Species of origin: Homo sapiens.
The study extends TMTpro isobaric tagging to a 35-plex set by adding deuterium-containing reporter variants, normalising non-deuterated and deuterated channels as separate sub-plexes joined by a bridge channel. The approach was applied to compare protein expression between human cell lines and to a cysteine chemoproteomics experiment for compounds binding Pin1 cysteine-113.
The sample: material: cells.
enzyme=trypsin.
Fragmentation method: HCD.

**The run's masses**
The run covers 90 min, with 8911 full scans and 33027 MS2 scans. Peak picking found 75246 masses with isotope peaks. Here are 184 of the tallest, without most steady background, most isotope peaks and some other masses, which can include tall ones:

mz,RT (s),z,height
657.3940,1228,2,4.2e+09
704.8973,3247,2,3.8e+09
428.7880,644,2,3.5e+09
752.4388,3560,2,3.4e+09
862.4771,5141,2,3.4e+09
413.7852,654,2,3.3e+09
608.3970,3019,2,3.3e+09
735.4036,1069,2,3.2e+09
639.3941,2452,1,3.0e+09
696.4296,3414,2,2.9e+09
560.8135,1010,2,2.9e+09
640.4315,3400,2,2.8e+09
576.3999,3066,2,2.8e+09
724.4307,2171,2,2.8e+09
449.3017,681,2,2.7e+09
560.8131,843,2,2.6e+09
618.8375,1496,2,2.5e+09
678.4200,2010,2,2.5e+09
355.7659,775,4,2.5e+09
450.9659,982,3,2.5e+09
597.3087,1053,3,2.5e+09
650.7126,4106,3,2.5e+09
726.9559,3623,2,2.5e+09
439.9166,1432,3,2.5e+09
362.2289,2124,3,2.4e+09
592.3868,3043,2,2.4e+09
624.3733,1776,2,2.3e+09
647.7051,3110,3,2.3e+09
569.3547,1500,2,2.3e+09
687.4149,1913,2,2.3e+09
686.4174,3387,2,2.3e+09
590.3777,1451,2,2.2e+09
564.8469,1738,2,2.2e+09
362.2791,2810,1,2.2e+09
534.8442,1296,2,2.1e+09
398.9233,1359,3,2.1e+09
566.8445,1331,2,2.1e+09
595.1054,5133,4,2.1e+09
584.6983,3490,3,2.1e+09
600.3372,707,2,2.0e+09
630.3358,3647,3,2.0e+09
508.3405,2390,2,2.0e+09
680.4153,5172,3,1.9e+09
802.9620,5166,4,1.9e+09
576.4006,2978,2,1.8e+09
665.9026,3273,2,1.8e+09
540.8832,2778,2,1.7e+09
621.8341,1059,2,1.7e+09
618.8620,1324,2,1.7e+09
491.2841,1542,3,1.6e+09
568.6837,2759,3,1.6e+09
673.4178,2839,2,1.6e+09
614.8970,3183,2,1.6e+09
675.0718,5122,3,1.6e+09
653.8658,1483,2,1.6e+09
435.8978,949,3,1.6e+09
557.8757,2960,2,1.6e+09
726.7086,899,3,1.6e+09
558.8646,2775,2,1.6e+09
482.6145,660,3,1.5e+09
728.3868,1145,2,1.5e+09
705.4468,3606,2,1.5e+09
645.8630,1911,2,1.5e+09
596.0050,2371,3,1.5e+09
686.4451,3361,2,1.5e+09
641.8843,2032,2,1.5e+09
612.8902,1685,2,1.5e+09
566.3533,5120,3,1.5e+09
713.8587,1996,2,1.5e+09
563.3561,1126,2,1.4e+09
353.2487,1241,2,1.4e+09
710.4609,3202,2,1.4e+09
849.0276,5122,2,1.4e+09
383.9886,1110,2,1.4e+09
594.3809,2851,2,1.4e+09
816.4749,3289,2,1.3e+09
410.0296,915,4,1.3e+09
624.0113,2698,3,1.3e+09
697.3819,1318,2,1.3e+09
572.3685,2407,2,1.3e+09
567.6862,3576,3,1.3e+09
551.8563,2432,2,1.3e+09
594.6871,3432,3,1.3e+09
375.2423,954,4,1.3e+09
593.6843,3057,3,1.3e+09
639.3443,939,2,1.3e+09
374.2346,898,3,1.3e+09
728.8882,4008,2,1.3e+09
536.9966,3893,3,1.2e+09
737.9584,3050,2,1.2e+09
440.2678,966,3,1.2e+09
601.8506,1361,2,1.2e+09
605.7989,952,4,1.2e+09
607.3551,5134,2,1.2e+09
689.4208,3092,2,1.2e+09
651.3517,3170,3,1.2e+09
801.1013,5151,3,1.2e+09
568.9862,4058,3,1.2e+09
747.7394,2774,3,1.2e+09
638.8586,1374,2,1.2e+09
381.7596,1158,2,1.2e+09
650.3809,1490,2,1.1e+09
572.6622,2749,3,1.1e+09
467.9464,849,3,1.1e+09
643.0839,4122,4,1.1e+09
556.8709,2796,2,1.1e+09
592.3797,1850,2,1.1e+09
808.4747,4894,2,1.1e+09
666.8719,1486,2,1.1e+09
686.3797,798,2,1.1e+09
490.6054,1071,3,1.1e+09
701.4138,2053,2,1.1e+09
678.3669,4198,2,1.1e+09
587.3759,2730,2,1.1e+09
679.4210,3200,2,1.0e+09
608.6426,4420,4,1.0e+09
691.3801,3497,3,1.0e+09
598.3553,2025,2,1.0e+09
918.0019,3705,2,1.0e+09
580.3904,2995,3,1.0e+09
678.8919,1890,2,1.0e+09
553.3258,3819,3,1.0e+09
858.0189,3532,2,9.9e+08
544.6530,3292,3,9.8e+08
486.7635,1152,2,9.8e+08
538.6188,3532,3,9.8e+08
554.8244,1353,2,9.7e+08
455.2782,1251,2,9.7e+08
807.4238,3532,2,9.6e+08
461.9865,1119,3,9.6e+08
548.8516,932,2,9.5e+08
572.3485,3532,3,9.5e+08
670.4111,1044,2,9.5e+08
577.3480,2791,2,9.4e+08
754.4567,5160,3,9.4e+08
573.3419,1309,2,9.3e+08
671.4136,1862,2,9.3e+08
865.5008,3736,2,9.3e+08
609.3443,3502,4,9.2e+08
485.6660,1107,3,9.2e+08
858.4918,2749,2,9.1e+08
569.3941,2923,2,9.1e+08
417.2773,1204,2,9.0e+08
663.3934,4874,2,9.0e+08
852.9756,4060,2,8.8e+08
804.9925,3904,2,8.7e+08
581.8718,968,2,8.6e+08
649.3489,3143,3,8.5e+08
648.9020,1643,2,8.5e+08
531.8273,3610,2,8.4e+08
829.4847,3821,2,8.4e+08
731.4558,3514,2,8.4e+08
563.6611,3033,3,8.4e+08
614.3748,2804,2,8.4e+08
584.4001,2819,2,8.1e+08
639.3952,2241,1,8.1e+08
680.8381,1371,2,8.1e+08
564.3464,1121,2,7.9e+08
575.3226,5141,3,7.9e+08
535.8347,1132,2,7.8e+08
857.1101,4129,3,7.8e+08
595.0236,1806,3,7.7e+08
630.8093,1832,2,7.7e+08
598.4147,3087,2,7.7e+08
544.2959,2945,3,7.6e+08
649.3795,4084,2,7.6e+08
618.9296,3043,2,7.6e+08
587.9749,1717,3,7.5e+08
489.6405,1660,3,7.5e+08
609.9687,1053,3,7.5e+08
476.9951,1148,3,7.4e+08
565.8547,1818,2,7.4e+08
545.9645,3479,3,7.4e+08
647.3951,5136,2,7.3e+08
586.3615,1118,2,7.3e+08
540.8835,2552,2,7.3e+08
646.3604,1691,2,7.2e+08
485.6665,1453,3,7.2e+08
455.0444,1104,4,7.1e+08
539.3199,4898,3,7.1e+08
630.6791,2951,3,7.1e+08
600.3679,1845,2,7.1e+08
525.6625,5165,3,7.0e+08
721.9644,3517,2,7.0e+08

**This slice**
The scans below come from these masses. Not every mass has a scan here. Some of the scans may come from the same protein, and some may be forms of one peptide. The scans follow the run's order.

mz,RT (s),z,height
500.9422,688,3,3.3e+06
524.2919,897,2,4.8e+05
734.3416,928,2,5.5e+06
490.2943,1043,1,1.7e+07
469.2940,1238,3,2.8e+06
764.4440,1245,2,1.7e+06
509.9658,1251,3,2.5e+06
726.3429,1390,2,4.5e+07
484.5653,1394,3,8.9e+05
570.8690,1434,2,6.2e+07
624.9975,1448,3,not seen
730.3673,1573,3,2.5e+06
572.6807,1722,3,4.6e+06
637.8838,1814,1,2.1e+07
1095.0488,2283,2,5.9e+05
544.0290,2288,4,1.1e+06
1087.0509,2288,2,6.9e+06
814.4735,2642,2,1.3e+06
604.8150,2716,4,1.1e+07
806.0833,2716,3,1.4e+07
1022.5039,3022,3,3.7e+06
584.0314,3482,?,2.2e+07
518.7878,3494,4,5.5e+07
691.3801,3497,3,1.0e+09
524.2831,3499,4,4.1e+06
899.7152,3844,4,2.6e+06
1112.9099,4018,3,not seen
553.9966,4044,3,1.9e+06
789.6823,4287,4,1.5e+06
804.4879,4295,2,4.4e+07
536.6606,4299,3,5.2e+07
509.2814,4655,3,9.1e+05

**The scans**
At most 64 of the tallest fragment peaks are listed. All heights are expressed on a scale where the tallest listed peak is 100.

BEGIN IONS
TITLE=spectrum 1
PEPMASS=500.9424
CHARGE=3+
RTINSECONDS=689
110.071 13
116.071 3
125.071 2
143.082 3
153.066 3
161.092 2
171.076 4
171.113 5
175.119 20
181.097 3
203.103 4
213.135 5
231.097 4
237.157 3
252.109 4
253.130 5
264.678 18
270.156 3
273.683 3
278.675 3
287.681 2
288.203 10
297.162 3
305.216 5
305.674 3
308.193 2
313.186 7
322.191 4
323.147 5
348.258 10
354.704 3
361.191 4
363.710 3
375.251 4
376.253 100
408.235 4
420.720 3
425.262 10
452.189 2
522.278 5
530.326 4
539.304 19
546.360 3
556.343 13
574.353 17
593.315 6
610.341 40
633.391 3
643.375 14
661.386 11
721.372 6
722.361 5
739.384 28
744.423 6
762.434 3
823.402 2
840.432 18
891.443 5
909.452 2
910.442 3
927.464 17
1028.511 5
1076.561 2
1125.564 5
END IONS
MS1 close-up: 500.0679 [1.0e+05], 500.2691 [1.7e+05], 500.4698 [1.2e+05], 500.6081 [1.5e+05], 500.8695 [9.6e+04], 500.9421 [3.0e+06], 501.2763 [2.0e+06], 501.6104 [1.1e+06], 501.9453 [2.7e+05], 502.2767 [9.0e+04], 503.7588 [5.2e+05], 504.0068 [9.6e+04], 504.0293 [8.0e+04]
Assignment: [TMTpro]-APTSTEANHIR - high
Protein: Nucleolar protein 14 (NOP14, P78316)
Assignments: Imm-H (110.07), y1 (175.12), int. TE-CO (203.10), y3²⁺ (213.14), int. TE (231.10), int. NH (252.11), y4²⁺ (270.16), y2 (288.20), y5-NH3²⁺ (297.16), intact tag (305.22), y5²⁺ (305.67), int. ANH (323.15), a1 (348.26), y6-H2O²⁺ (361.19), b1 (376.25), y3-NH3 (408.24), y7²⁺ (420.72), y3 (425.26), int. EANH (452.19), y4-NH3 (522.28), y4 (539.30), a3 (546.36), b3-H2O (556.34), b3 (574.35), y5-NH3 (593.32), y5 (610.34), a4 (633.39), b4-H2O (643.38), b4 (661.39), y6-H2O (721.37), y6-NH3 (722.36), y6 (739.38), b5-H2O (744.42), b5 (762.43), y7-NH3 (823.40), y7 (840.43), y8-H2O (909.45), y8-NH3 (910.44), y8 (927.46), y9 (1028.51), b8 (1076.56), y10 (1125.56)

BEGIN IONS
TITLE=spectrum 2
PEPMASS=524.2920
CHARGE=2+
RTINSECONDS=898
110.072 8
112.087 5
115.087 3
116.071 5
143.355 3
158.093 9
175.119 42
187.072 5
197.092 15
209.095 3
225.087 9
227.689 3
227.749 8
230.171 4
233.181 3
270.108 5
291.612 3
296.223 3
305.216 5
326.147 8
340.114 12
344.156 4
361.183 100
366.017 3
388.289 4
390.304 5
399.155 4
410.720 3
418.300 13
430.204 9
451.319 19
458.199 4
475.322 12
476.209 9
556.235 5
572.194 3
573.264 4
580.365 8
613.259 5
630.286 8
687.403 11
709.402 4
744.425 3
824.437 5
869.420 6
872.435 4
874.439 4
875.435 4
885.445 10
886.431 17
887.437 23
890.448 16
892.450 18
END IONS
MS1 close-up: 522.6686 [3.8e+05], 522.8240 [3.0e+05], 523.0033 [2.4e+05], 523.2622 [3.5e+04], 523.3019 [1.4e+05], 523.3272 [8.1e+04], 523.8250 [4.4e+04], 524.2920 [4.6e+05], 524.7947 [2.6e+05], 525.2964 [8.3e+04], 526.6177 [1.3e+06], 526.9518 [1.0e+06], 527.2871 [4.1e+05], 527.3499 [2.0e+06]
Assignment: [TMTpro]-LGPN[Deamidated]GER - high
Protein: Lysine-specific demethylase 3B (KDM3B, Q7LBC6)
Assignments: Imm-R-NH3 (112.09), y1-NH3 (158.09), y1 (175.12), int. GE (187.07), int. GPN[Deamidated] (270.11), intact tag (305.22), y3-NH3 (344.16), y3 (361.18), a1 (390.30), int. PN[Deamidated]GE (399.16), b1 (418.30), y4-H2O (458.20), b2 (475.32), y4 (476.21), y5-NH3 (556.24), y5 (573.26), y6-NH3 (613.26), y6 (630.29), b4 (687.40), b5 (744.43)

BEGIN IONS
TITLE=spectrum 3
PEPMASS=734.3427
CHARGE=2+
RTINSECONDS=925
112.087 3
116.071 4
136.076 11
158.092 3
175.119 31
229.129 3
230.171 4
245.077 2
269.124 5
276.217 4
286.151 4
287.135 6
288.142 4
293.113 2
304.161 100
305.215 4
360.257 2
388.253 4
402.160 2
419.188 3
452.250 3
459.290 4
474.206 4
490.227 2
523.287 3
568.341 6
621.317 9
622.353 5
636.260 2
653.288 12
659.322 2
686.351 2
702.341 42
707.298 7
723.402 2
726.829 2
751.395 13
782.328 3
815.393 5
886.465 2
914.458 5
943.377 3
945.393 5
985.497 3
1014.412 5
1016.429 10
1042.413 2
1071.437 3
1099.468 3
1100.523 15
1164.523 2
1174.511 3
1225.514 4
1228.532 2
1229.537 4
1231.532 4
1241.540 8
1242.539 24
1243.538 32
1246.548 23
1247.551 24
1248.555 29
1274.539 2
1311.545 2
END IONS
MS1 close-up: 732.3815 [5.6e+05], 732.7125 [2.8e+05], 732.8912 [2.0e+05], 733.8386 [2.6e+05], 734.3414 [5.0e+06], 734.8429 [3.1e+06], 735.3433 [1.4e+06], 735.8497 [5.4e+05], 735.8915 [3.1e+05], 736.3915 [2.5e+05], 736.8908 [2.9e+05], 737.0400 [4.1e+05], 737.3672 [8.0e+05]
Assignment: [TMTpro]-M[Oxidation]AYEYADER - high
Protein: Small ribosomal subunit protein uS14m (MRPS14, O60783)
Assignments: Imm-R-NH3 (112.09), Imm-Y (136.08), y1-NH3 (158.09), y1 (175.12), y2-H2O (286.15), y2-NH3 (287.14), y2 (304.16), intact tag (305.22), y3-NH3 (402.16), y3 (419.19), b1 (452.25), b2-CH4SO (459.29), y4 (490.23), b2 (523.29), b3-CH4SO (622.35), y5-NH3 (636.26), y5 (653.29), b3 (686.35), prec-CH4SO²⁺ (702.34), b4-CH4SO (751.40), y6 (782.33), b4 (815.39), b5-CH4SO (914.46), y7 (945.39), b6-CH4SO (985.50), y8 (1016.43), b7-CH4SO (1100.52), b7 (1164.52)

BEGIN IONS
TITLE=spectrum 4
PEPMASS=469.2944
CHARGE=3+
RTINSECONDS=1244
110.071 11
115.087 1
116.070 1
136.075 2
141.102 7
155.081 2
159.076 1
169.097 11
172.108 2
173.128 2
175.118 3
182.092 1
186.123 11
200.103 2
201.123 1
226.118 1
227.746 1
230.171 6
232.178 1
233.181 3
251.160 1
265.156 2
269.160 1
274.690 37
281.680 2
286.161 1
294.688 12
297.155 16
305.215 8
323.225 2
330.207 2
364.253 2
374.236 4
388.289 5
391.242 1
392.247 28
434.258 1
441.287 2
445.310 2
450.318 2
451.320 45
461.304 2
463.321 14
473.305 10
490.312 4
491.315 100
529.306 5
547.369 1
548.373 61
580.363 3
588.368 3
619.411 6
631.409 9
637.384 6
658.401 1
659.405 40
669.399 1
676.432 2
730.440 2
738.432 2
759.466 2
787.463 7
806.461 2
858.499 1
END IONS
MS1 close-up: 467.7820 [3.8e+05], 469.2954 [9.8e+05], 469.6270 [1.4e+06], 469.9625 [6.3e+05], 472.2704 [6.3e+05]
Assignment: [TMTpro]-SVPAQAPK[TMTpro] - high
Protein: Large ribosomal subunit protein eL29 (RPL29, P47914)
Assignments: int. PA-CO (141.10), int. PA (169.10), int. AQ-CO (172.11), int. AQ (200.10), y2²⁺ (274.69), int. PAQ (297.16), intact tag (305.22), a1 (364.25), y4²⁺ (374.24), b1 (392.25), y1 (451.32), a2 (463.32), b2-H2O (473.31), b2 (491.32), y2 (548.37), b3 (588.37), y3 (619.41), a4 (631.41), b4 (659.41), y4-NH3 (730.44), a5 (759.47), b5 (787.46), b6 (858.50)

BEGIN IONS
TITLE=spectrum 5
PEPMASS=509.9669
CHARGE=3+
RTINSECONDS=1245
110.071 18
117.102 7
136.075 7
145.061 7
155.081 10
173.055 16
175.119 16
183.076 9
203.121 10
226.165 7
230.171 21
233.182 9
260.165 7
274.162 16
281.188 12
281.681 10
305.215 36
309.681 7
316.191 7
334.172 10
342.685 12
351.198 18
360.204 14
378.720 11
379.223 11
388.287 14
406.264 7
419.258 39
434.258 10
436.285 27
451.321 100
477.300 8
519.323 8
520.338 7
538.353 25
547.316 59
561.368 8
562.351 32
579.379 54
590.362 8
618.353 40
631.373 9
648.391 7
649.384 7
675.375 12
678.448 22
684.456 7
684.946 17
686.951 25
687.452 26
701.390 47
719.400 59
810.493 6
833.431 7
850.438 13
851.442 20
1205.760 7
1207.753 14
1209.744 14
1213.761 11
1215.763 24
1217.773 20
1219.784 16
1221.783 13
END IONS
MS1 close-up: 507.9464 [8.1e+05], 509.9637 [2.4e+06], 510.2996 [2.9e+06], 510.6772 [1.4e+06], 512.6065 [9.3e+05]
Assignment: [TMTpro]-NQATMVQK[TMTpro] - high
Protein: Diacylglycerol kinase zeta (DGKZ, Q13574)
Assignments: y1²⁺ (226.17), y2-NH3²⁺ (281.68), intact tag (305.22), b1 (419.26), y1 (451.32), a2 (519.32), b2 (547.32), y2-H2O (561.37), y2-NH3 (562.35), y2 (579.38), a3 (590.36), b3 (618.35), y3 (678.45), b4-H2O (701.39), b4 (719.40), b5 (850.44)

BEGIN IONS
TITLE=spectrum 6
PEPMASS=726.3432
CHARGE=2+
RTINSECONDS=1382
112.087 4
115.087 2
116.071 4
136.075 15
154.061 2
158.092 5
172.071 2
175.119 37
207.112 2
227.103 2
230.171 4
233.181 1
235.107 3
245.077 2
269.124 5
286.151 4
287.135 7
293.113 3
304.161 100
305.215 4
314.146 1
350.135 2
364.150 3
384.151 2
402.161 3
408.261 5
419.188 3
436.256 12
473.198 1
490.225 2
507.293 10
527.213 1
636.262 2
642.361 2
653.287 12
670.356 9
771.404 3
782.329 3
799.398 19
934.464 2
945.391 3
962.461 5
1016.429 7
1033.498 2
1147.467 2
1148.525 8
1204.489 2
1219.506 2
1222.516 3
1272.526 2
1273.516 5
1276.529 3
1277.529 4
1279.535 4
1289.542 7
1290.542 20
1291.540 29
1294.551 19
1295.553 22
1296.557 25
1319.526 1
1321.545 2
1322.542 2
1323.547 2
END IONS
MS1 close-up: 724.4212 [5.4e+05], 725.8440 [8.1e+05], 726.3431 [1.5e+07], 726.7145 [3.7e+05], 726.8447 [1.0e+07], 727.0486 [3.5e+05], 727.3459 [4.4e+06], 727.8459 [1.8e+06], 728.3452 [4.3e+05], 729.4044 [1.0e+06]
Compared with scan 3, this peptide measures about 16.00 Da lighter. The peaks in common include scan 3's y1, y2, y3, y4, y5, y6, y7 and y8. Shifted by that mass: that scan's b1 to 436.26, b2 to 507.29, b3 to 670.36, b4 to 799.40, b7 to 1148.53.
Assignment: [TMTpro]-MAYEYADER - high
Protein: Small ribosomal subunit protein uS14m (MRPS14, O60783)
Assignments: Imm-R-NH3 (112.09), Imm-Y (136.08), y1-NH3 (158.09), y1 (175.12), int. AY-CO (207.11), int. AY (235.11), int. DE (245.08), y2-H2O (286.15), y2-NH3 (287.14), int. YE (293.11), y2 (304.16), intact tag (305.22), int. YAD (350.14), int. AYE (364.15), y3-NH3 (402.16), a1 (408.26), y3 (419.19), b1 (436.26), y7²⁺ (473.20), y4 (490.23), b2 (507.29), int. AYEY (527.21), y5-NH3 (636.26), a3 (642.36), y5 (653.29), b3 (670.36), a4 (771.40), y6 (782.33), b4 (799.40), a5 (934.46), y7 (945.39), b5 (962.46), y8 (1016.43), b6 (1033.50), b7 (1148.53)

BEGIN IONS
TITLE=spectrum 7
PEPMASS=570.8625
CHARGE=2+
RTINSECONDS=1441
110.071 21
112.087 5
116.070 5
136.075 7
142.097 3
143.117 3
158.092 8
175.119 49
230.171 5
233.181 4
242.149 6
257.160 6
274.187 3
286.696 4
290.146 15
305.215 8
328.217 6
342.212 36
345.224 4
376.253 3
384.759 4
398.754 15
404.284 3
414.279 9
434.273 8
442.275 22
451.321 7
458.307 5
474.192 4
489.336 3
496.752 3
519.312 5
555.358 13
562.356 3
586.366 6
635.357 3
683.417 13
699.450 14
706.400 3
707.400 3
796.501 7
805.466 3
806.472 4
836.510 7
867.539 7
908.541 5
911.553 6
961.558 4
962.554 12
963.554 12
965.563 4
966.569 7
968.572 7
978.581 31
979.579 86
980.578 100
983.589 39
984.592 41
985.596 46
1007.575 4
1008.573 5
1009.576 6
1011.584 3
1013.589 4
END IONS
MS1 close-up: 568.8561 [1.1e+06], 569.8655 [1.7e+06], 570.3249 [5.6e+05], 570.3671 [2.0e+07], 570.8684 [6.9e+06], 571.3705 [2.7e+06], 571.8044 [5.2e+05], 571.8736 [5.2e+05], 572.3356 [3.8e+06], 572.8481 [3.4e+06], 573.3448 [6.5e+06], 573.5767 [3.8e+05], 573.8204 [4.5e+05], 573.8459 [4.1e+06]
Assignment: [TMTpro]-HLQLAVR - high
Protein: Histone H2A type 2-B (H2AC21, Q8IUE6)
Assignments: Imm-H (110.07), Imm-R-NH3 (112.09), y1-NH3 (158.09), y1 (175.12), y2-NH3 (257.16), y2 (274.19), intact tag (305.22), y3 (345.22), b4²⁺ (398.75), a1 (414.28), b5²⁺ (434.27), b1 (442.28), y4 (458.31), b2 (555.36), prec-NH3²⁺ (562.36), y5 (586.37), b3 (683.42), y6 (699.45), b4 (796.50), b5 (867.54)

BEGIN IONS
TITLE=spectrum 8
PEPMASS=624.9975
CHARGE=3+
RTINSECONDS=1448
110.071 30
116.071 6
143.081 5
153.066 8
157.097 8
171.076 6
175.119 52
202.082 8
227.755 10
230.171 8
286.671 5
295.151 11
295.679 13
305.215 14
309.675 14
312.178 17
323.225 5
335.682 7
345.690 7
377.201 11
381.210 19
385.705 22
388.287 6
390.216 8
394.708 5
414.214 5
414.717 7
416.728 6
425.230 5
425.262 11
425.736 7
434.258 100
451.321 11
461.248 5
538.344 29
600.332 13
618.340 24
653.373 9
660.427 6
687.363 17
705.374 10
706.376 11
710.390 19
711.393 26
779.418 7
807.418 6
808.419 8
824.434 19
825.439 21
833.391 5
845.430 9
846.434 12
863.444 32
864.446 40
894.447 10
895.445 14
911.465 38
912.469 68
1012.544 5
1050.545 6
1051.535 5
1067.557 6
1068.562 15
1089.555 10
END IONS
Assignment: [TMTpro]-EPSSTGVSNGDLLHR - high
Protein: Centrosome-associated protein ALMS1 (ALMS1, Q8TCU4)
Assignments: Imm-H (110.07), int. GV (157.10), y1 (175.12), int. SN (202.08), y2-NH3 (295.15), intact tag (305.22), y2 (312.18), y3 (425.26), b1 (434.26), y4 (538.34), b3-H2O (600.33), b3 (618.34), y5 (653.37), b4-H2O (687.36), b4 (705.37), y6 (710.39), y7-NH3 (807.42), y7 (824.43), b6-H2O (845.43), b6 (863.44), y8-NH3 (894.45), y8 (911.47), y10 (1067.56)

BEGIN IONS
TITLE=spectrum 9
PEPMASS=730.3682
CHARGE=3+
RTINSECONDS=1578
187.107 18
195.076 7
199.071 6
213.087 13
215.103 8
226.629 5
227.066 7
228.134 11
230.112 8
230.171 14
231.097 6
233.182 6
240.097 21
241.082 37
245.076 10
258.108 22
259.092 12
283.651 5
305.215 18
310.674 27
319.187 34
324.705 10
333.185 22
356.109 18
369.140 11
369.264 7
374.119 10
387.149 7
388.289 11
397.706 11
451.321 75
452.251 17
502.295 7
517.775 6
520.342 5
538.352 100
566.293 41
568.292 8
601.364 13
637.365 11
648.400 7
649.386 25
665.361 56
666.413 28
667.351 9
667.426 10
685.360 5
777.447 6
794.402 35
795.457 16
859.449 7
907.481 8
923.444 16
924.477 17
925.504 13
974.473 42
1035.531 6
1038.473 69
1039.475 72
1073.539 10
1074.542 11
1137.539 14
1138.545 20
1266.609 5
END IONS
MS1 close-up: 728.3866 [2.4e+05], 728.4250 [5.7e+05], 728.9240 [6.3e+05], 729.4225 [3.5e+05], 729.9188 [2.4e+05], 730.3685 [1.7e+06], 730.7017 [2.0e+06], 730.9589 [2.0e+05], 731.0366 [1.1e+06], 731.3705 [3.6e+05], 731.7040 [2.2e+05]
Assignment: [TMTpro]-M[Oxidation]NVEEDVQEEQSK[TMTpro] - high
Protein: Nucleolar protein 14 (NOP14, P78316)
Assignments: int. DV-CO (187.11), int. DV (215.10), int. ED-H2O (227.07), int. VQ (228.13), int. QE-CO (230.11), int. EE-CO (231.10), int. QE-H2O (240.10), int. EE-H2O (241.08), int. ED (245.08), int. QE (258.11), int. EE (259.09), intact tag (305.22), y3-H2O²⁺ (324.71), int. EED-H2O (356.11), int. QEE-H2O (369.14), int. EED (374.12), int. QEE (387.15), y1 (451.32), b1 (452.25), b2-CH4SO (502.30), y6-H2O²⁺ (517.78), y2-H2O (520.34), y2 (538.35), b2 (566.29), b3-CH4SO (601.36), a3 (637.37), y3-H2O (648.40), y3-NH3 (649.39), b3 (665.36), y3 (666.41), y4-H2O (777.45), b4 (794.40), y4 (795.46), b5-CH4SO (859.45), b5 (923.44), b6-CH4SO (974.47), y6-NH3 (1035.53), b6 (1038.47), b6 M+1 (1039.48), b7-CH4SO (1073.54), b7-CH4SO M+1 (1074.54), b7 (1137.54)

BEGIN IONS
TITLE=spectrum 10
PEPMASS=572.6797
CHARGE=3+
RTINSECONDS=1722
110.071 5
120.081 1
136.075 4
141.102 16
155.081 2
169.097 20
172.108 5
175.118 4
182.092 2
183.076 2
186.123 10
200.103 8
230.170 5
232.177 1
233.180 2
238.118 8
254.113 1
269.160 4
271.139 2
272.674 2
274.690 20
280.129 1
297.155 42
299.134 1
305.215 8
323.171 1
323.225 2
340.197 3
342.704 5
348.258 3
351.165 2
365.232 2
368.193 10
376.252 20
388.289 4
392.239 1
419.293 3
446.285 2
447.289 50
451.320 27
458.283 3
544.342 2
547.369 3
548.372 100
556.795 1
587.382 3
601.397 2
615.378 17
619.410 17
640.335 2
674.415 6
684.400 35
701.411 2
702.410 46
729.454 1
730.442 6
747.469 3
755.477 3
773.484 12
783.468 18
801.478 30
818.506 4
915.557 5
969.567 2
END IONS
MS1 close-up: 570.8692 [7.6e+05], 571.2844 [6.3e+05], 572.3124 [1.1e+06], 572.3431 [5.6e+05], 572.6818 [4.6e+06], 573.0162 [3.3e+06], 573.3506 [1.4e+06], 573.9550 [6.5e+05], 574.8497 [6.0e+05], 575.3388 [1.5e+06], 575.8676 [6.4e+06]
Compared with scan 4, the neutral mass is about 310.16 Da heavier. Shared peaks include scan 4's y1, y2, y2²⁺ and y3. Shifted by that mass: scan 4's b1 to 702.41 (b5 here), b2 to 801.48 (b6 here), b4 to 969.57 (b8 here).
Assignment: [TMTpro]-AAPASVPAQAPK[TMTpro] - high
Protein: Large ribosomal subunit protein eL29 (RPL29, P47914)
Assignments: int. AP-CO (141.10), int. AP (169.10), int. AQ-CO (172.11), int. AQ (200.10), int. AQA (271.14), y2²⁺ (274.69), int. PAQ (297.16), intact tag (305.22), a1 (348.26), int. PAQA (368.19), b1 (376.25), a2 (419.29), b2 (447.29), y1 (451.32), y6²⁺ (458.28), b3 (544.34), y2 (548.37), a4 (587.38), y3-H2O (601.40), b4 (615.38), y3 (619.41), a5 (674.42), b5-H2O (684.40), b5 (702.41), y4-H2O (729.45), y4-NH3 (730.44), y4 (747.47), a6 (773.48), b6-H2O (783.47), b6 (801.48), y5 (818.51), y6 (915.56), b8 (969.57)

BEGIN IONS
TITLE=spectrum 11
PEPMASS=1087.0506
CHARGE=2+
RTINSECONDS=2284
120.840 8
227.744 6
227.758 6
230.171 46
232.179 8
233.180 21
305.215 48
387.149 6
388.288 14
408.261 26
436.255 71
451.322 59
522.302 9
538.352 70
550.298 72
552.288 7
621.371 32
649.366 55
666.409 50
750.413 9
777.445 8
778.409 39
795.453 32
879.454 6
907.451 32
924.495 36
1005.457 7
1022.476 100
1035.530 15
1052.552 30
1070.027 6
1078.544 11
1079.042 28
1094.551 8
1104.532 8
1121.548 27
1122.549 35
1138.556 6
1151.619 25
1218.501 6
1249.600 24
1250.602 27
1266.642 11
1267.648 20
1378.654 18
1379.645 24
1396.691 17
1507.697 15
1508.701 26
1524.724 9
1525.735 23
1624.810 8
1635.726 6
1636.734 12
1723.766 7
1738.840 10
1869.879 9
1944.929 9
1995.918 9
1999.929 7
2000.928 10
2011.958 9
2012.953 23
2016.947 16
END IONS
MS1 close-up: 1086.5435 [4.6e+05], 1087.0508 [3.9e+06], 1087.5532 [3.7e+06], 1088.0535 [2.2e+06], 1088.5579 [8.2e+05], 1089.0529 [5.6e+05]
Compared with scan 9, this peptide measures about 16.00 Da lighter. The peaks in common include that scan's y1, y2, y3 and y4. Shifted by that mass: that scan's b1 to 436.26, b2 to 550.30, b3 to 649.37, b4 to 778.41, b5 to 907.45.
Assignment: [TMTpro]-MNVEEDVQEEQSK[TMTpro] - high
Protein: Nucleolar protein 14 (NOP14, P78316)
Assignments: intact tag (305.22), int. QEE (387.15), a1 (408.26), b1 (436.26), y1 (451.32), a2 (522.30), y2 (538.35), b2 (550.30), a3 (621.37), b3 (649.37), y3 (666.41), a4 (750.41), y4-H2O (777.45), b4 (778.41), y4 (795.45), a5 (879.45), b5 (907.45), y5 (924.50), b6-NH3 (1005.46), b6 (1022.48), y6-NH3 (1035.53), y6 (1052.55), prec-NH3²⁺ (1078.54), b7-NH3 (1104.53), b7 (1121.55), b7 M+1 (1122.55), y7 (1151.62), b8 (1249.60), b8 M+1 (1250.60), y8 (1266.64), b9 (1378.65), b9 M+1 (1379.65), b10 (1507.70), b10 M+1 (1508.70), y10 (1524.72)

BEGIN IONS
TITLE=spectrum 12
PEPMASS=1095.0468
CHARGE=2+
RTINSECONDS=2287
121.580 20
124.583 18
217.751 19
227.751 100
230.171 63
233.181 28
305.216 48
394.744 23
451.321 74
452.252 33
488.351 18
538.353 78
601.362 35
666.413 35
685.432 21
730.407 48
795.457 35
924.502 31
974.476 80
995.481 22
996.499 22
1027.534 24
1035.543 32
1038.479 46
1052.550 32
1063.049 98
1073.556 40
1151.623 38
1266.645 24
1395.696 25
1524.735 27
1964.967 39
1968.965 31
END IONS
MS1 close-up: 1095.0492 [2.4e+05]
The same neutral mass as scan 9, at another charge, but 12 min later. Shared peaks include scan 9's b1, b6, y1, y2, y3 and y4.
Assignment: [TMTpro]-M[Oxidation]NVEEDVQEEQSK[TMTpro] - high
Protein: Nucleolar protein 14 (NOP14, P78316)
Assignments: intact tag (305.22), y1 (451.32), b1 (452.25), y2 (538.35), b3-CH4SO (601.36), y3 (666.41), b4-CH4SO (730.41), y4 (795.46), y5 (924.50), b6-CH4SO (974.48), y6-NH3 (1035.54), b6 (1038.48), y6 (1052.55), prec-CH4SO²⁺ (1063.05), y7 (1151.62), y8 (1266.65), y9 (1395.70), y10 (1524.74)

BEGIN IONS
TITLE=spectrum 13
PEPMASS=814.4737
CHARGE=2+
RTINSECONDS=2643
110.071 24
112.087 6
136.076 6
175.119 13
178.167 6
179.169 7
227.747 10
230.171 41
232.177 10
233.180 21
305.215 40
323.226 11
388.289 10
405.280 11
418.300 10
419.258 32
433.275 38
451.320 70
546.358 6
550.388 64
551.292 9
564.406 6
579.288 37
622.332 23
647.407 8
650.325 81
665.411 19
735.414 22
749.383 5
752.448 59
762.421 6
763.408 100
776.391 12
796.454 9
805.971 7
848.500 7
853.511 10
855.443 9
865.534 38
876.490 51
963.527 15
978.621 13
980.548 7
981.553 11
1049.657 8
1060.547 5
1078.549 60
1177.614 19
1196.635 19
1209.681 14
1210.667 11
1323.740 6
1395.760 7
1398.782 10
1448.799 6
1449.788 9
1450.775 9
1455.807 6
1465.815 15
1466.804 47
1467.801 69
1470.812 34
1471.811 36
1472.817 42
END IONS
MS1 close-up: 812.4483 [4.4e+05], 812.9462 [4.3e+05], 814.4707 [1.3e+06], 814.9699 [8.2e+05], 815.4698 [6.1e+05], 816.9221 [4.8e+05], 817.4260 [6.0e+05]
Assignment: [TMTpro]-NC[Carbamidomethyl]AIISDVK[TMTpro] - high
Protein: Lysine-specific demethylase 3B (KDM3B, Q7LBC6)
Assignments: intact tag (305.22), b1 (419.26), y5²⁺ (433.28), y1 (451.32), y2 (550.39), a2 (551.29), b2 (579.29), a3 (622.33), y3-H2O (647.41), b3 (650.33), y3 (665.41), y4-NH3 (735.41), y4 (752.45), b4 (763.41), y5-NH3 (848.50), y5 (865.53), b5 (876.49), b6 (963.53), y6 (978.62), y7 (1049.66), b7-H2O (1060.55), b7 (1078.55), b8 (1177.61), y8 (1209.68)

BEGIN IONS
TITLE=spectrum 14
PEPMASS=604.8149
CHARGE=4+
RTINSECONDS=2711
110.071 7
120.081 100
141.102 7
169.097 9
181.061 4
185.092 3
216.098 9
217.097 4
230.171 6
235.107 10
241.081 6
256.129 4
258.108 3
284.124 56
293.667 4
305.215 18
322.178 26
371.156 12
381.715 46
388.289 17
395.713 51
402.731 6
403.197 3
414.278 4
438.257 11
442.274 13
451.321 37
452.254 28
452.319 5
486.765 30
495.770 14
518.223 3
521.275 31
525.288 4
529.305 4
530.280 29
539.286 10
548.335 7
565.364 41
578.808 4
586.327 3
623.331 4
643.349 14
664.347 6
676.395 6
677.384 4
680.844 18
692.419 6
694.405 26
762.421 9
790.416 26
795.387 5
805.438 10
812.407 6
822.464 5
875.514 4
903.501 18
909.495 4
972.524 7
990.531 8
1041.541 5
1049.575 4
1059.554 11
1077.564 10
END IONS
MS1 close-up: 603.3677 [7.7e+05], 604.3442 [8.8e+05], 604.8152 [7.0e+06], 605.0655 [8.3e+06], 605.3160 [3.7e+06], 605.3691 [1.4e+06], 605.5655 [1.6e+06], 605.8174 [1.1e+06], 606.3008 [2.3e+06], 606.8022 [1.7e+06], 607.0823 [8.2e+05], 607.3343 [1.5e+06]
Assignment: [TMTpro]-HSGGFLSSPADFSQENK[TMTpro] - high
Protein: Lysine-specific demethylase 3B (KDM3B, Q7LBC6)
Assignments: Imm-H (110.07), Imm-F (120.08), int. PA-CO (141.10), int. PA (169.10), int. SP (185.09), int. SQ (216.10), int. FS-H2O (217.10), int. FS (235.11), int. SPA (256.13), int. QE (258.11), int. PAD (284.12), b3²⁺ (293.67), intact tag (305.22), b4²⁺ (322.18), int. SPAD (371.16), b5²⁺ (395.71), y4-H2O²⁺ (402.73), a1 (414.28), b1 (442.27), y1 (451.32), b6²⁺ (452.25), b7-H2O²⁺ (486.77), b7²⁺ (495.77), int. PADFS (518.22), b2 (529.31), b8-H2O²⁺ (530.28), b8²⁺ (539.29), y2-NH3 (548.34), y2 (565.36), b9-H2O²⁺ (578.81), b3 (586.33), b10²⁺ (623.33), b4 (643.35), y3-H2O (676.40), y3-NH3 (677.38), b11²⁺ (680.84), y3 (694.41), a5 (762.42), b5 (790.42), y4-NH3 (805.44), y4 (822.46), b6 (903.50), y5 (909.50), b7-H2O (972.52), b7 (990.53), a8 (1049.58), b8-H2O (1059.55), b8 (1077.56)

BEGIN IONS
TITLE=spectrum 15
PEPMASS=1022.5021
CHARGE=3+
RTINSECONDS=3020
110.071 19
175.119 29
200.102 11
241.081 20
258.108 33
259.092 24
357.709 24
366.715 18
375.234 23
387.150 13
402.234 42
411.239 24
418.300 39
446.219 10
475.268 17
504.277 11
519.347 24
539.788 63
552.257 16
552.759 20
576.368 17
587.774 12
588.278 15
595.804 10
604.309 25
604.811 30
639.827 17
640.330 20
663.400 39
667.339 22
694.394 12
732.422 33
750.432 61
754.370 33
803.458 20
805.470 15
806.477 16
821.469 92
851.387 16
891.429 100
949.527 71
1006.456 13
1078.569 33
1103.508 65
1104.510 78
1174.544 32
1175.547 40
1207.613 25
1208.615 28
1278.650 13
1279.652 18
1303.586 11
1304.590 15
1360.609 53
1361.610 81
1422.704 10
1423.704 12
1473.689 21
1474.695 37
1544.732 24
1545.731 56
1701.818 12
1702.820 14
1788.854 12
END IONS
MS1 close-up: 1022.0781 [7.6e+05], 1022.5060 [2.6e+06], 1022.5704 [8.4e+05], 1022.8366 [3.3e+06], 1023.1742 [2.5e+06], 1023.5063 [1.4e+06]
Assignment: [TMTpro]-LTGSSAQEEASGVALGEAPDHSYESLR - high
Protein: Delta(3,5)-Delta(2,4)-dienoyl-CoA isomerase, mitochondrial (ECH1, Q13011)
Assignments: Imm-H (110.07), y1 (175.12), int. AQ (200.10), int. EE-H2O (241.08), int. QE (258.11), int. EE (259.09), y3 (375.23), int. QEE (387.15), b1 (418.30), y7²⁺ (446.22), y4 (504.28), b2 (519.35), y9²⁺ (552.26), y9²⁺ M+1 (552.76), b3 (576.37), y10²⁺ (587.77), y10²⁺ M+1 (588.28), b4 (663.40), y5 (667.34), b5-H2O (732.42), b5 (750.43), y6 (754.37), b6-H2O (803.46), b6 (821.47), y7 (891.43), b7 (949.53), y8 (1006.46), b8 (1078.57), y9 (1103.51), y9 M+1 (1104.51), y10 (1174.54), y10 M+1 (1175.55), b9 (1207.61), b9 M+1 (1208.62), b10 (1278.65), b10 M+1 (1279.65), y11 (1303.59), y11 M+1 (1304.59), y12 (1360.61), y12 M+1 (1361.61), b12 (1422.70), b12 M+1 (1423.70), y13 (1473.69), y13 M+1 (1474.70), y14 (1544.73)

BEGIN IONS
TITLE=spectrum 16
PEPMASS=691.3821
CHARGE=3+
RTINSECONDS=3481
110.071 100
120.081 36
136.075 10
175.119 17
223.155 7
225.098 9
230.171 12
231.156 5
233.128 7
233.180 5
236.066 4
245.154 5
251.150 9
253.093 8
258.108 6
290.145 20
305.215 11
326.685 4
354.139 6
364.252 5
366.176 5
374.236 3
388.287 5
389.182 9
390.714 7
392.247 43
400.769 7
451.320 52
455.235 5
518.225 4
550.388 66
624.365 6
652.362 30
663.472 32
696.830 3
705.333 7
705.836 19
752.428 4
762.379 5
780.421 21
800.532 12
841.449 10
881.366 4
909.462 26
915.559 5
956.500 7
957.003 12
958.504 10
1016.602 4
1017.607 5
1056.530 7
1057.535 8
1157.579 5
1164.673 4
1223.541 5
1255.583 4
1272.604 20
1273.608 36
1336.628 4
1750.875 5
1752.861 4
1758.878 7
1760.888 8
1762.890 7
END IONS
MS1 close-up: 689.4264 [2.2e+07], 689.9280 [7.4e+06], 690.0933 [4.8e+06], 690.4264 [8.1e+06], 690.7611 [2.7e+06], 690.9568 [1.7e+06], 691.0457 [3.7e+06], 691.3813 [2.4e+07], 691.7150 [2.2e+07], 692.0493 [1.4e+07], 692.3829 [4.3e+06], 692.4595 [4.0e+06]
Assignment: [TMTpro]-SPYQEFTDHLVK[TMTpro] - high
Protein: Small ribosomal subunit protein uS5 (RPS2, P15880)
Assignments: Imm-H (110.07), Imm-F (120.08), Imm-Y (136.08), int. HL-CO (223.16), int. DH-CO (225.10), int. HL (251.15), int. DH (253.09), int. QE (258.11), intact tag (305.22), int. TDH (354.14), a1 (364.25), int. DHL (366.18), int. PYQ (389.18), b1 (392.25), y4²⁺ (400.77), y1 (451.32), int. PYQE (518.23), y2 (550.39), a3 (624.37), b3 (652.36), y3 (663.47), b9²⁺ (705.33), a4 (752.43), b4 (780.42), y4 (800.53), b5 (909.46), y5 (915.56), y6 (1016.60), y6 M+1 (1017.61), b6 (1056.53), b6 M+1 (1057.54), b7 (1157.58), b8-NH3 (1255.58), b8 (1272.60)

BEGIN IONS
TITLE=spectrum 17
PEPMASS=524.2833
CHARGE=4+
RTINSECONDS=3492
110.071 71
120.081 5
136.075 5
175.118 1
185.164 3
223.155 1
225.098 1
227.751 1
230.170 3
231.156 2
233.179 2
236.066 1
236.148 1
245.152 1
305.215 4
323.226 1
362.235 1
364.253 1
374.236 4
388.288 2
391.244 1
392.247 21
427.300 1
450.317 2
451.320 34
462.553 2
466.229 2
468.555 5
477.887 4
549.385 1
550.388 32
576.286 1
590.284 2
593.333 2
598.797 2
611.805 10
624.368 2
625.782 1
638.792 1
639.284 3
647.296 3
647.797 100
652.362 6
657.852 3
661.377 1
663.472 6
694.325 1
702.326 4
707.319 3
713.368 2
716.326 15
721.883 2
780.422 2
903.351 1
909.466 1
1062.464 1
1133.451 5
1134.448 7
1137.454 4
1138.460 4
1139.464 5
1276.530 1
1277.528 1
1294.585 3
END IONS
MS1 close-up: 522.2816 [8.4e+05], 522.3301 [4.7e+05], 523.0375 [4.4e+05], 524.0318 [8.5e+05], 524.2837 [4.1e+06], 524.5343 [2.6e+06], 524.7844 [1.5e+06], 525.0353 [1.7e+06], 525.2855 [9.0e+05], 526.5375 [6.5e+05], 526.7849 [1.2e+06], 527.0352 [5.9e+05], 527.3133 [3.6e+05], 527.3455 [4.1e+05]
Against scan 16, this peptide measures about 21.98 Da heavier. The peaks in common include scan 16's b1, b3, b4, b5, y1, y2 and y3. Shifted by that mass, divided by the ion's charge: that scan's b8 to 1294.59, b9²⁺ to 716.33.
Assignment: [TMTpro]-SPYQEFTDHLVK[TMTpro] with a sodium ion in place of a proton (+21.982 Da) (unlocalised) - fairly high
Protein: Small ribosomal subunit protein uS5 (RPS2, P15880)
Assignments: Imm-H (110.07), Imm-F (120.08), Imm-Y (136.08), intact tag (305.22), a1 (364.25), b1 (392.25), y1 (451.32), y2 (550.39), y7²⁺ (593.33), a3 (624.37), b3 (652.36), y8²⁺ (657.85), y3 (663.47), b9-H2O²⁺ (707.32), y9-NH3²⁺ (713.37), b9²⁺ (716.33), y9²⁺ (721.88), b4 (780.42), b5 (909.47), b8 (1294.59)

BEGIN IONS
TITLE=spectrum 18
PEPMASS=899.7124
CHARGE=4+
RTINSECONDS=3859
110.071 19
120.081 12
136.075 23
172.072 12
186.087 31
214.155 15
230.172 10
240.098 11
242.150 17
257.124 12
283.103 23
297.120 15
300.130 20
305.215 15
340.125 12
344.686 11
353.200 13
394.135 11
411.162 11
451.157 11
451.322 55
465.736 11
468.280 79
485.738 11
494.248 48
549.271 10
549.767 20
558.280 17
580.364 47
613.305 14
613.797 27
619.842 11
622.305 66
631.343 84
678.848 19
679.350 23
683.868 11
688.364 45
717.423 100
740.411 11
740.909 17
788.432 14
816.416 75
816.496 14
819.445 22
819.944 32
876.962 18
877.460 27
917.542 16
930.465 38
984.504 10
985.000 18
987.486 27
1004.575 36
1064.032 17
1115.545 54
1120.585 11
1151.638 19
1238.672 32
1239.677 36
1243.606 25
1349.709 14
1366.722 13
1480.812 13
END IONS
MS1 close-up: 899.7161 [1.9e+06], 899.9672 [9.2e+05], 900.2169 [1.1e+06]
Assignment: [TMTpro]-YYGQNGQQILSASQ[Deamidated]DGTLQSFSTVHEK[TMTpro] - low; alternatively [TMTpro]-YYGQNGQQILSASQDGTLQSFSTVHEK[TMTpro] picked at isotope +1 - very low
The extra dalton could be deamidation or an isotope peak.
Protein: WD repeat-containing protein 36 (WDR36, Q8NI36)
Assignments (best match): Imm-H (110.07), Imm-F (120.08), Imm-Y (136.08), int. NG (172.07), int. GQ (186.09), int. QI-CO (214.16), int. QI (242.15), int. QQ (257.12), int. GQN (300.13), intact tag (305.22), y1 (451.32), b1 (468.28), y2 (580.36), y8²⁺ (619.84), b2 (631.34), y9²⁺ (683.87), b3 (688.36), y3 (717.42), y10²⁺ (740.41), y10²⁺ M+1 (740.91), a4 (788.43), b4 (816.42), y4 (816.50), y12²⁺ (819.45), y12²⁺ M+1 (819.94), y13²⁺ (876.96), y13²⁺ M+1 (877.46), y5 (917.54), b5 (930.47), y15²⁺ (985.00), b6 (987.49), y6 (1004.58), y17²⁺ (1064.03), b7 (1115.55), y18²⁺ (1120.59), y7 (1151.64), y8 (1238.67), y8 M+1 (1239.68), b8 (1243.61), y9-NH3 (1349.71), y9 (1366.72)

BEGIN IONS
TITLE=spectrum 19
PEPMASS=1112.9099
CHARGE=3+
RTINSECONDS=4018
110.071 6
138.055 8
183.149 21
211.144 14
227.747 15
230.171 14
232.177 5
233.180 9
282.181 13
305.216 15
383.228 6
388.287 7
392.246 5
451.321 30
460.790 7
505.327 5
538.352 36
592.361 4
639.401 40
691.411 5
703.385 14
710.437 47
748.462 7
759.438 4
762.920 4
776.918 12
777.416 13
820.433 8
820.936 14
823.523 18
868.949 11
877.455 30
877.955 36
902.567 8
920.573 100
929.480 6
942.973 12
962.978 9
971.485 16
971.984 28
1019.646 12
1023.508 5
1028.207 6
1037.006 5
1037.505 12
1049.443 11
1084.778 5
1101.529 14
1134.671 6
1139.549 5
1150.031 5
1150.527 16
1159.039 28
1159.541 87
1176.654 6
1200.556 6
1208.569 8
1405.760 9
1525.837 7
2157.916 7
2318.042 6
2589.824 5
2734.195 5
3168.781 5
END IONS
Assignment: [TMTpro]-SLSRPTTETQFSNMGMEDVPLATSK[TMTpro] picked at isotope +1 - high
Protein: Spermatogenesis-associated serine-rich protein 2 (SPATS2, Q86XZ4)
Assignments: int. PL-CO (183.15), int. PL (211.14), int. PLA (282.18), intact tag (305.22), int. PLAT (383.23), b1 (392.25), y1 (451.32), y6²⁺ (460.79), b2 (505.33), y2 (538.35), b3 (592.36), y3 (639.40), b10²⁺ (703.39), y4 (710.44), b4 (748.46), b11²⁺ (776.92), b11²⁺ M+1 (777.42), b12²⁺ (820.43), b12²⁺ M+1 (820.94), y5 (823.52), b13-NH3²⁺ (868.95), b13²⁺ (877.46), b13²⁺ M+1 (877.96), y6-H2O (902.57), y6 (920.57), b14²⁺ (942.97), b15-NH3²⁺ (962.98), b15²⁺ (971.49), b15²⁺ M+1 (971.98), y7 (1019.65), b16²⁺ (1037.01), b16²⁺ M+1 (1037.51), b17²⁺ (1101.53), y8 (1134.67), b18-H2O²⁺ (1150.03), b18-NH3²⁺ (1150.53), b18²⁺ (1159.04), b18²⁺ M+1 (1159.54), b8 (1176.65), b19²⁺ (1208.57), b10 (1405.76)

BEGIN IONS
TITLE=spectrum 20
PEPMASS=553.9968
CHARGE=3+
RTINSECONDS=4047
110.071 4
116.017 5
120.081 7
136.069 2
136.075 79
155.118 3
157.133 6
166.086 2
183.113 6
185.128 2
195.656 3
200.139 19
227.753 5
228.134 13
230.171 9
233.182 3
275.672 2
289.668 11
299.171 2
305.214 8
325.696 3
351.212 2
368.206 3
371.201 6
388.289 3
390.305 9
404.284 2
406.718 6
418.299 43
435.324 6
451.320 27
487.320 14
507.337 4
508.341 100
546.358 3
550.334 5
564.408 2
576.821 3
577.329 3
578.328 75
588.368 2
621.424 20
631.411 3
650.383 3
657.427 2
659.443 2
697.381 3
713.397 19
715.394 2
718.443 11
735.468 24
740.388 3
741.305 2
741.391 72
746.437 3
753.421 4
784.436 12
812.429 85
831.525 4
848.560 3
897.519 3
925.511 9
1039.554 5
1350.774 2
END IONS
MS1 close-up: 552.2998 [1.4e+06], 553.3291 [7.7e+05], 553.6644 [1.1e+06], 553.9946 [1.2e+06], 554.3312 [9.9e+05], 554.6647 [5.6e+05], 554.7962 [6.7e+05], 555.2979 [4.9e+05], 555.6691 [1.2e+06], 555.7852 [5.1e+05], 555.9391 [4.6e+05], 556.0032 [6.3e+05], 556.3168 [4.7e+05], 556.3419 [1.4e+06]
Assignment: [TMTpro]-IC[Carbamidomethyl]YAINLGK[TMTpro] - high
Protein: DCC-interacting protein 13-beta (APPL2, Q8NEU8)
Assignments: Imm-Y (136.08), int. AI-CO (157.13), int. AI (185.13), int. IN-CO (200.14), int. IN (228.13), int. AIN (299.17), intact tag (305.21), a1 (390.31), b1 (418.30), y1 (451.32), y2 (508.34), a2 (550.33), b2 (578.33), y3 (621.42), a3 (713.40), y4-NH3 (718.44), y4 (735.47), b3 (741.39), a4 (784.44), b4 (812.43), y5-NH3 (831.53), a5 (897.52), b5 (925.51), b6 (1039.55)

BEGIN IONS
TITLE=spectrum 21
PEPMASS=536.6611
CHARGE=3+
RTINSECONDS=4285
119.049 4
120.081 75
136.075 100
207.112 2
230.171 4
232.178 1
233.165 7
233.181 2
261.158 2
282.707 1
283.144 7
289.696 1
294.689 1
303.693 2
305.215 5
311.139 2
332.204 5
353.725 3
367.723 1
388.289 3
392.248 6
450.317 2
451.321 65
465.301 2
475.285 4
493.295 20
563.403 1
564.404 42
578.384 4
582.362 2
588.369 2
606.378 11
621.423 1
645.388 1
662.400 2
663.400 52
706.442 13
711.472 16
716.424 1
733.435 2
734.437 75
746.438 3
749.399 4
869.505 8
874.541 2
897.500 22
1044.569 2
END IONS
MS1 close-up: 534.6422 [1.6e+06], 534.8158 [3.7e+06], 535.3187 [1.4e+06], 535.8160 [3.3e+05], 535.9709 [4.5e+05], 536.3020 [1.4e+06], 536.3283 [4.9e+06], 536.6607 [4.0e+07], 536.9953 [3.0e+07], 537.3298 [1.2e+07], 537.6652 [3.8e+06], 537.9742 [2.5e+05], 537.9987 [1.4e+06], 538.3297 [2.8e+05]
Assignment: [TMTpro]-STIGAYFLK[TMTpro] - high
Protein: WD repeat-containing protein 36 (WDR36, Q8NI36)
Assignments: Imm-F (120.08), Imm-Y (136.08), int. FL-CO (233.17), int. FL (261.16), y2²⁺ (282.71), int. YF-CO (283.14), intact tag (305.22), int. YF (311.14), b1 (392.25), y1 (451.32), a2 (465.30), b2-H2O (475.29), b2 (493.30), y2 (564.40), a3 (578.38), b3-H2O (588.37), b3 (606.38), b4-H2O (645.39), b4 (663.40), a5 (706.44), y3 (711.47), b5-H2O (716.42), b5 (734.44), a6 (869.51), y4 (874.54), b6 (897.50), b7 (1044.57)

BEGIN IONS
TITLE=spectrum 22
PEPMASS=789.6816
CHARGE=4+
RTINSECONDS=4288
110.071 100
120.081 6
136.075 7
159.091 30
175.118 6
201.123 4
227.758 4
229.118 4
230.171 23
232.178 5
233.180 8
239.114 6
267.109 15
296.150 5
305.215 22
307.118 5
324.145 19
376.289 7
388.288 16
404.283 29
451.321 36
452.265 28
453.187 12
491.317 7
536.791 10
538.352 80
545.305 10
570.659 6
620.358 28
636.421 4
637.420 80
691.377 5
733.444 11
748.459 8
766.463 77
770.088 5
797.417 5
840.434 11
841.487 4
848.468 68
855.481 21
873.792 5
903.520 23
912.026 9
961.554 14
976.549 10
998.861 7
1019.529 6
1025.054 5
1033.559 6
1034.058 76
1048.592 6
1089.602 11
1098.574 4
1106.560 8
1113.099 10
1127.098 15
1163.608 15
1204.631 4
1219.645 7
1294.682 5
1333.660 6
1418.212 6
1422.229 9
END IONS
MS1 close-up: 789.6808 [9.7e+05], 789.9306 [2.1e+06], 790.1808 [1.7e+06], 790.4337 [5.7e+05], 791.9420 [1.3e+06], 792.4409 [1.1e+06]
Assignment: unassigned

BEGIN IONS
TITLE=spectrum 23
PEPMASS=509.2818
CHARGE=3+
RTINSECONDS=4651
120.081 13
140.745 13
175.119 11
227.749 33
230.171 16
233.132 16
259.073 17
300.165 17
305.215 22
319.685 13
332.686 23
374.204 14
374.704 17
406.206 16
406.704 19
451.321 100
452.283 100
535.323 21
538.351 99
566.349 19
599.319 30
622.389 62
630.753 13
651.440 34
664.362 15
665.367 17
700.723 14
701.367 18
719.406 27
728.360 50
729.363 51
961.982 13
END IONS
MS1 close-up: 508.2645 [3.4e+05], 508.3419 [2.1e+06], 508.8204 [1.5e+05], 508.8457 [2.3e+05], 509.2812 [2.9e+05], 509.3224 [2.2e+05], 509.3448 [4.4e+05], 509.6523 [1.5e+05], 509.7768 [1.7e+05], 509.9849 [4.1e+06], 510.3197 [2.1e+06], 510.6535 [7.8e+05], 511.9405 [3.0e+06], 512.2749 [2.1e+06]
Assignment: [TMTpro]-FM[Oxidation]EM[Oxidation]LSK[TMTpro] - high
Protein: AP-1 complex subunit beta-1 (AP1B1, Q10567)
Assignments: Imm-F (120.08), intact tag (305.22), y1 (451.32), b1 (452.28), b2-CH4SO (535.32), y2 (538.35), b2 (599.32), y3 (651.44), b3-CH4SO (664.36), b3 (728.36)

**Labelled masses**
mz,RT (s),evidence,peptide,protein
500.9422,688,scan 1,[TMTpro]-APTSTEANHIR,NOP14
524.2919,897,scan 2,[TMTpro]-LGPN[Deamidated]GER,KDM3B
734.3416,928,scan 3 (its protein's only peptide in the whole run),[TMTpro]-M[Oxidation]AYEYADER,MRPS14 (rests on one peptide)
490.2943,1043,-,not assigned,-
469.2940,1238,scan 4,[TMTpro]-SVPAQAPK[TMTpro],RPL29
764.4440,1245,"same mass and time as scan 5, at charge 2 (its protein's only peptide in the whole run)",[TMTpro]-NQATMVQK[TMTpro],DGKZ (rests on one peptide)
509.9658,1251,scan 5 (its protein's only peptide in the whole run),[TMTpro]-NQATMVQK[TMTpro],DGKZ (rests on one peptide)
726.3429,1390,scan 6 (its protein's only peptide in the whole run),[TMTpro]-MAYEYADER,MRPS14 (rests on one peptide)
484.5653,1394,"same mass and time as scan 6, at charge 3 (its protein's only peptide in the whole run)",[TMTpro]-MAYEYADER,MRPS14 (rests on one peptide)
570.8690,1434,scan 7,[TMTpro]-HLQLAVR,H2AC21
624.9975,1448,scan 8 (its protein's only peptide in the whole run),[TMTpro]-EPSSTGVSNGDLLHR,ALMS1 (rests on one peptide)
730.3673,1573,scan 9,[TMTpro]-M[Oxidation]NVEEDVQEEQSK[TMTpro],NOP14
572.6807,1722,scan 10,[TMTpro]-AAPASVPAQAPK[TMTpro],RPL29
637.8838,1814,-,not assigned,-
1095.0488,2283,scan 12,[TMTpro]-M[Oxidation]NVEEDVQEEQSK[TMTpro],NOP14
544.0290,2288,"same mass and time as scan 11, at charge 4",[TMTpro]-MNVEEDVQEEQSK[TMTpro],NOP14
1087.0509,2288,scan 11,[TMTpro]-MNVEEDVQEEQSK[TMTpro],NOP14
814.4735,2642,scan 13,[TMTpro]-NC[Carbamidomethyl]AIISDVK[TMTpro],KDM3B
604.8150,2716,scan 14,[TMTpro]-HSGGFLSSPADFSQENK[TMTpro],KDM3B
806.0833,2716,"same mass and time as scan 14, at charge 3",[TMTpro]-HSGGFLSSPADFSQENK[TMTpro],KDM3B
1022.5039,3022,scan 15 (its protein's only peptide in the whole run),[TMTpro]-LTGSSAQEEASGVALGEAPDHSYESLR,ECH1 (rests on one peptide)
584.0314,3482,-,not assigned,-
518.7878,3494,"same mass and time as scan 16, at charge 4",[TMTpro]-SPYQEFTDHLVK[TMTpro],RPS2
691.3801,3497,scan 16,[TMTpro]-SPYQEFTDHLVK[TMTpro],RPS2
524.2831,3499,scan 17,"[TMTpro]-SPYQEFTDHLVK[TMTpro] plus a sodium ion in place of a proton (+21.982 Da), site not determined",RPS2
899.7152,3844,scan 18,[TMTpro]-YYGQNGQQILSASQ[Deamidated]DGTLQSFSTVHEK[TMTpro] (uncertain),WDR36
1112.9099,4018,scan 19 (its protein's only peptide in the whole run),[TMTpro]-SLSRPTTETQFSNMGMEDVPLATSK[TMTpro] picked at isotope +1,SPATS2 (rests on one peptide)
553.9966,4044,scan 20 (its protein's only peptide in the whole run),[TMTpro]-IC[Carbamidomethyl]YAINLGK[TMTpro],APPL2 (rests on one peptide)
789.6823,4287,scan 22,not assigned,-
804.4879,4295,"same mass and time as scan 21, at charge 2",[TMTpro]-STIGAYFLK[TMTpro],WDR36
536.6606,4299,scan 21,[TMTpro]-STIGAYFLK[TMTpro],WDR36
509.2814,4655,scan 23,[TMTpro]-FM[Oxidation]EM[Oxidation]LSK[TMTpro],AP1B1

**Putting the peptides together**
- Scans 1, 9, 11 and 12: 2 peptides of Nucleolar protein 14 (NOP14, P78316). These scans cover residues 338-350 and 674-684 of its 857 residues.
- Scans 2, 13 and 14: 3 peptides of Lysine-specific demethylase 3B (KDM3B, Q7LBC6). These scans cover residues 772-788, 845-851 and 1450-1458 of its 1761 residues.
- Scans 4 and 10: 2 peptides of Large ribosomal subunit protein eL29 (RPL29, P47914). These scans cover residues 138-149 of its 159 residues.
- Scans 18 and 21: 2 peptides of WD repeat-containing protein 36 (WDR36, Q8NI36). These scans cover residues 331-357 and 422-430 of its 895 residues.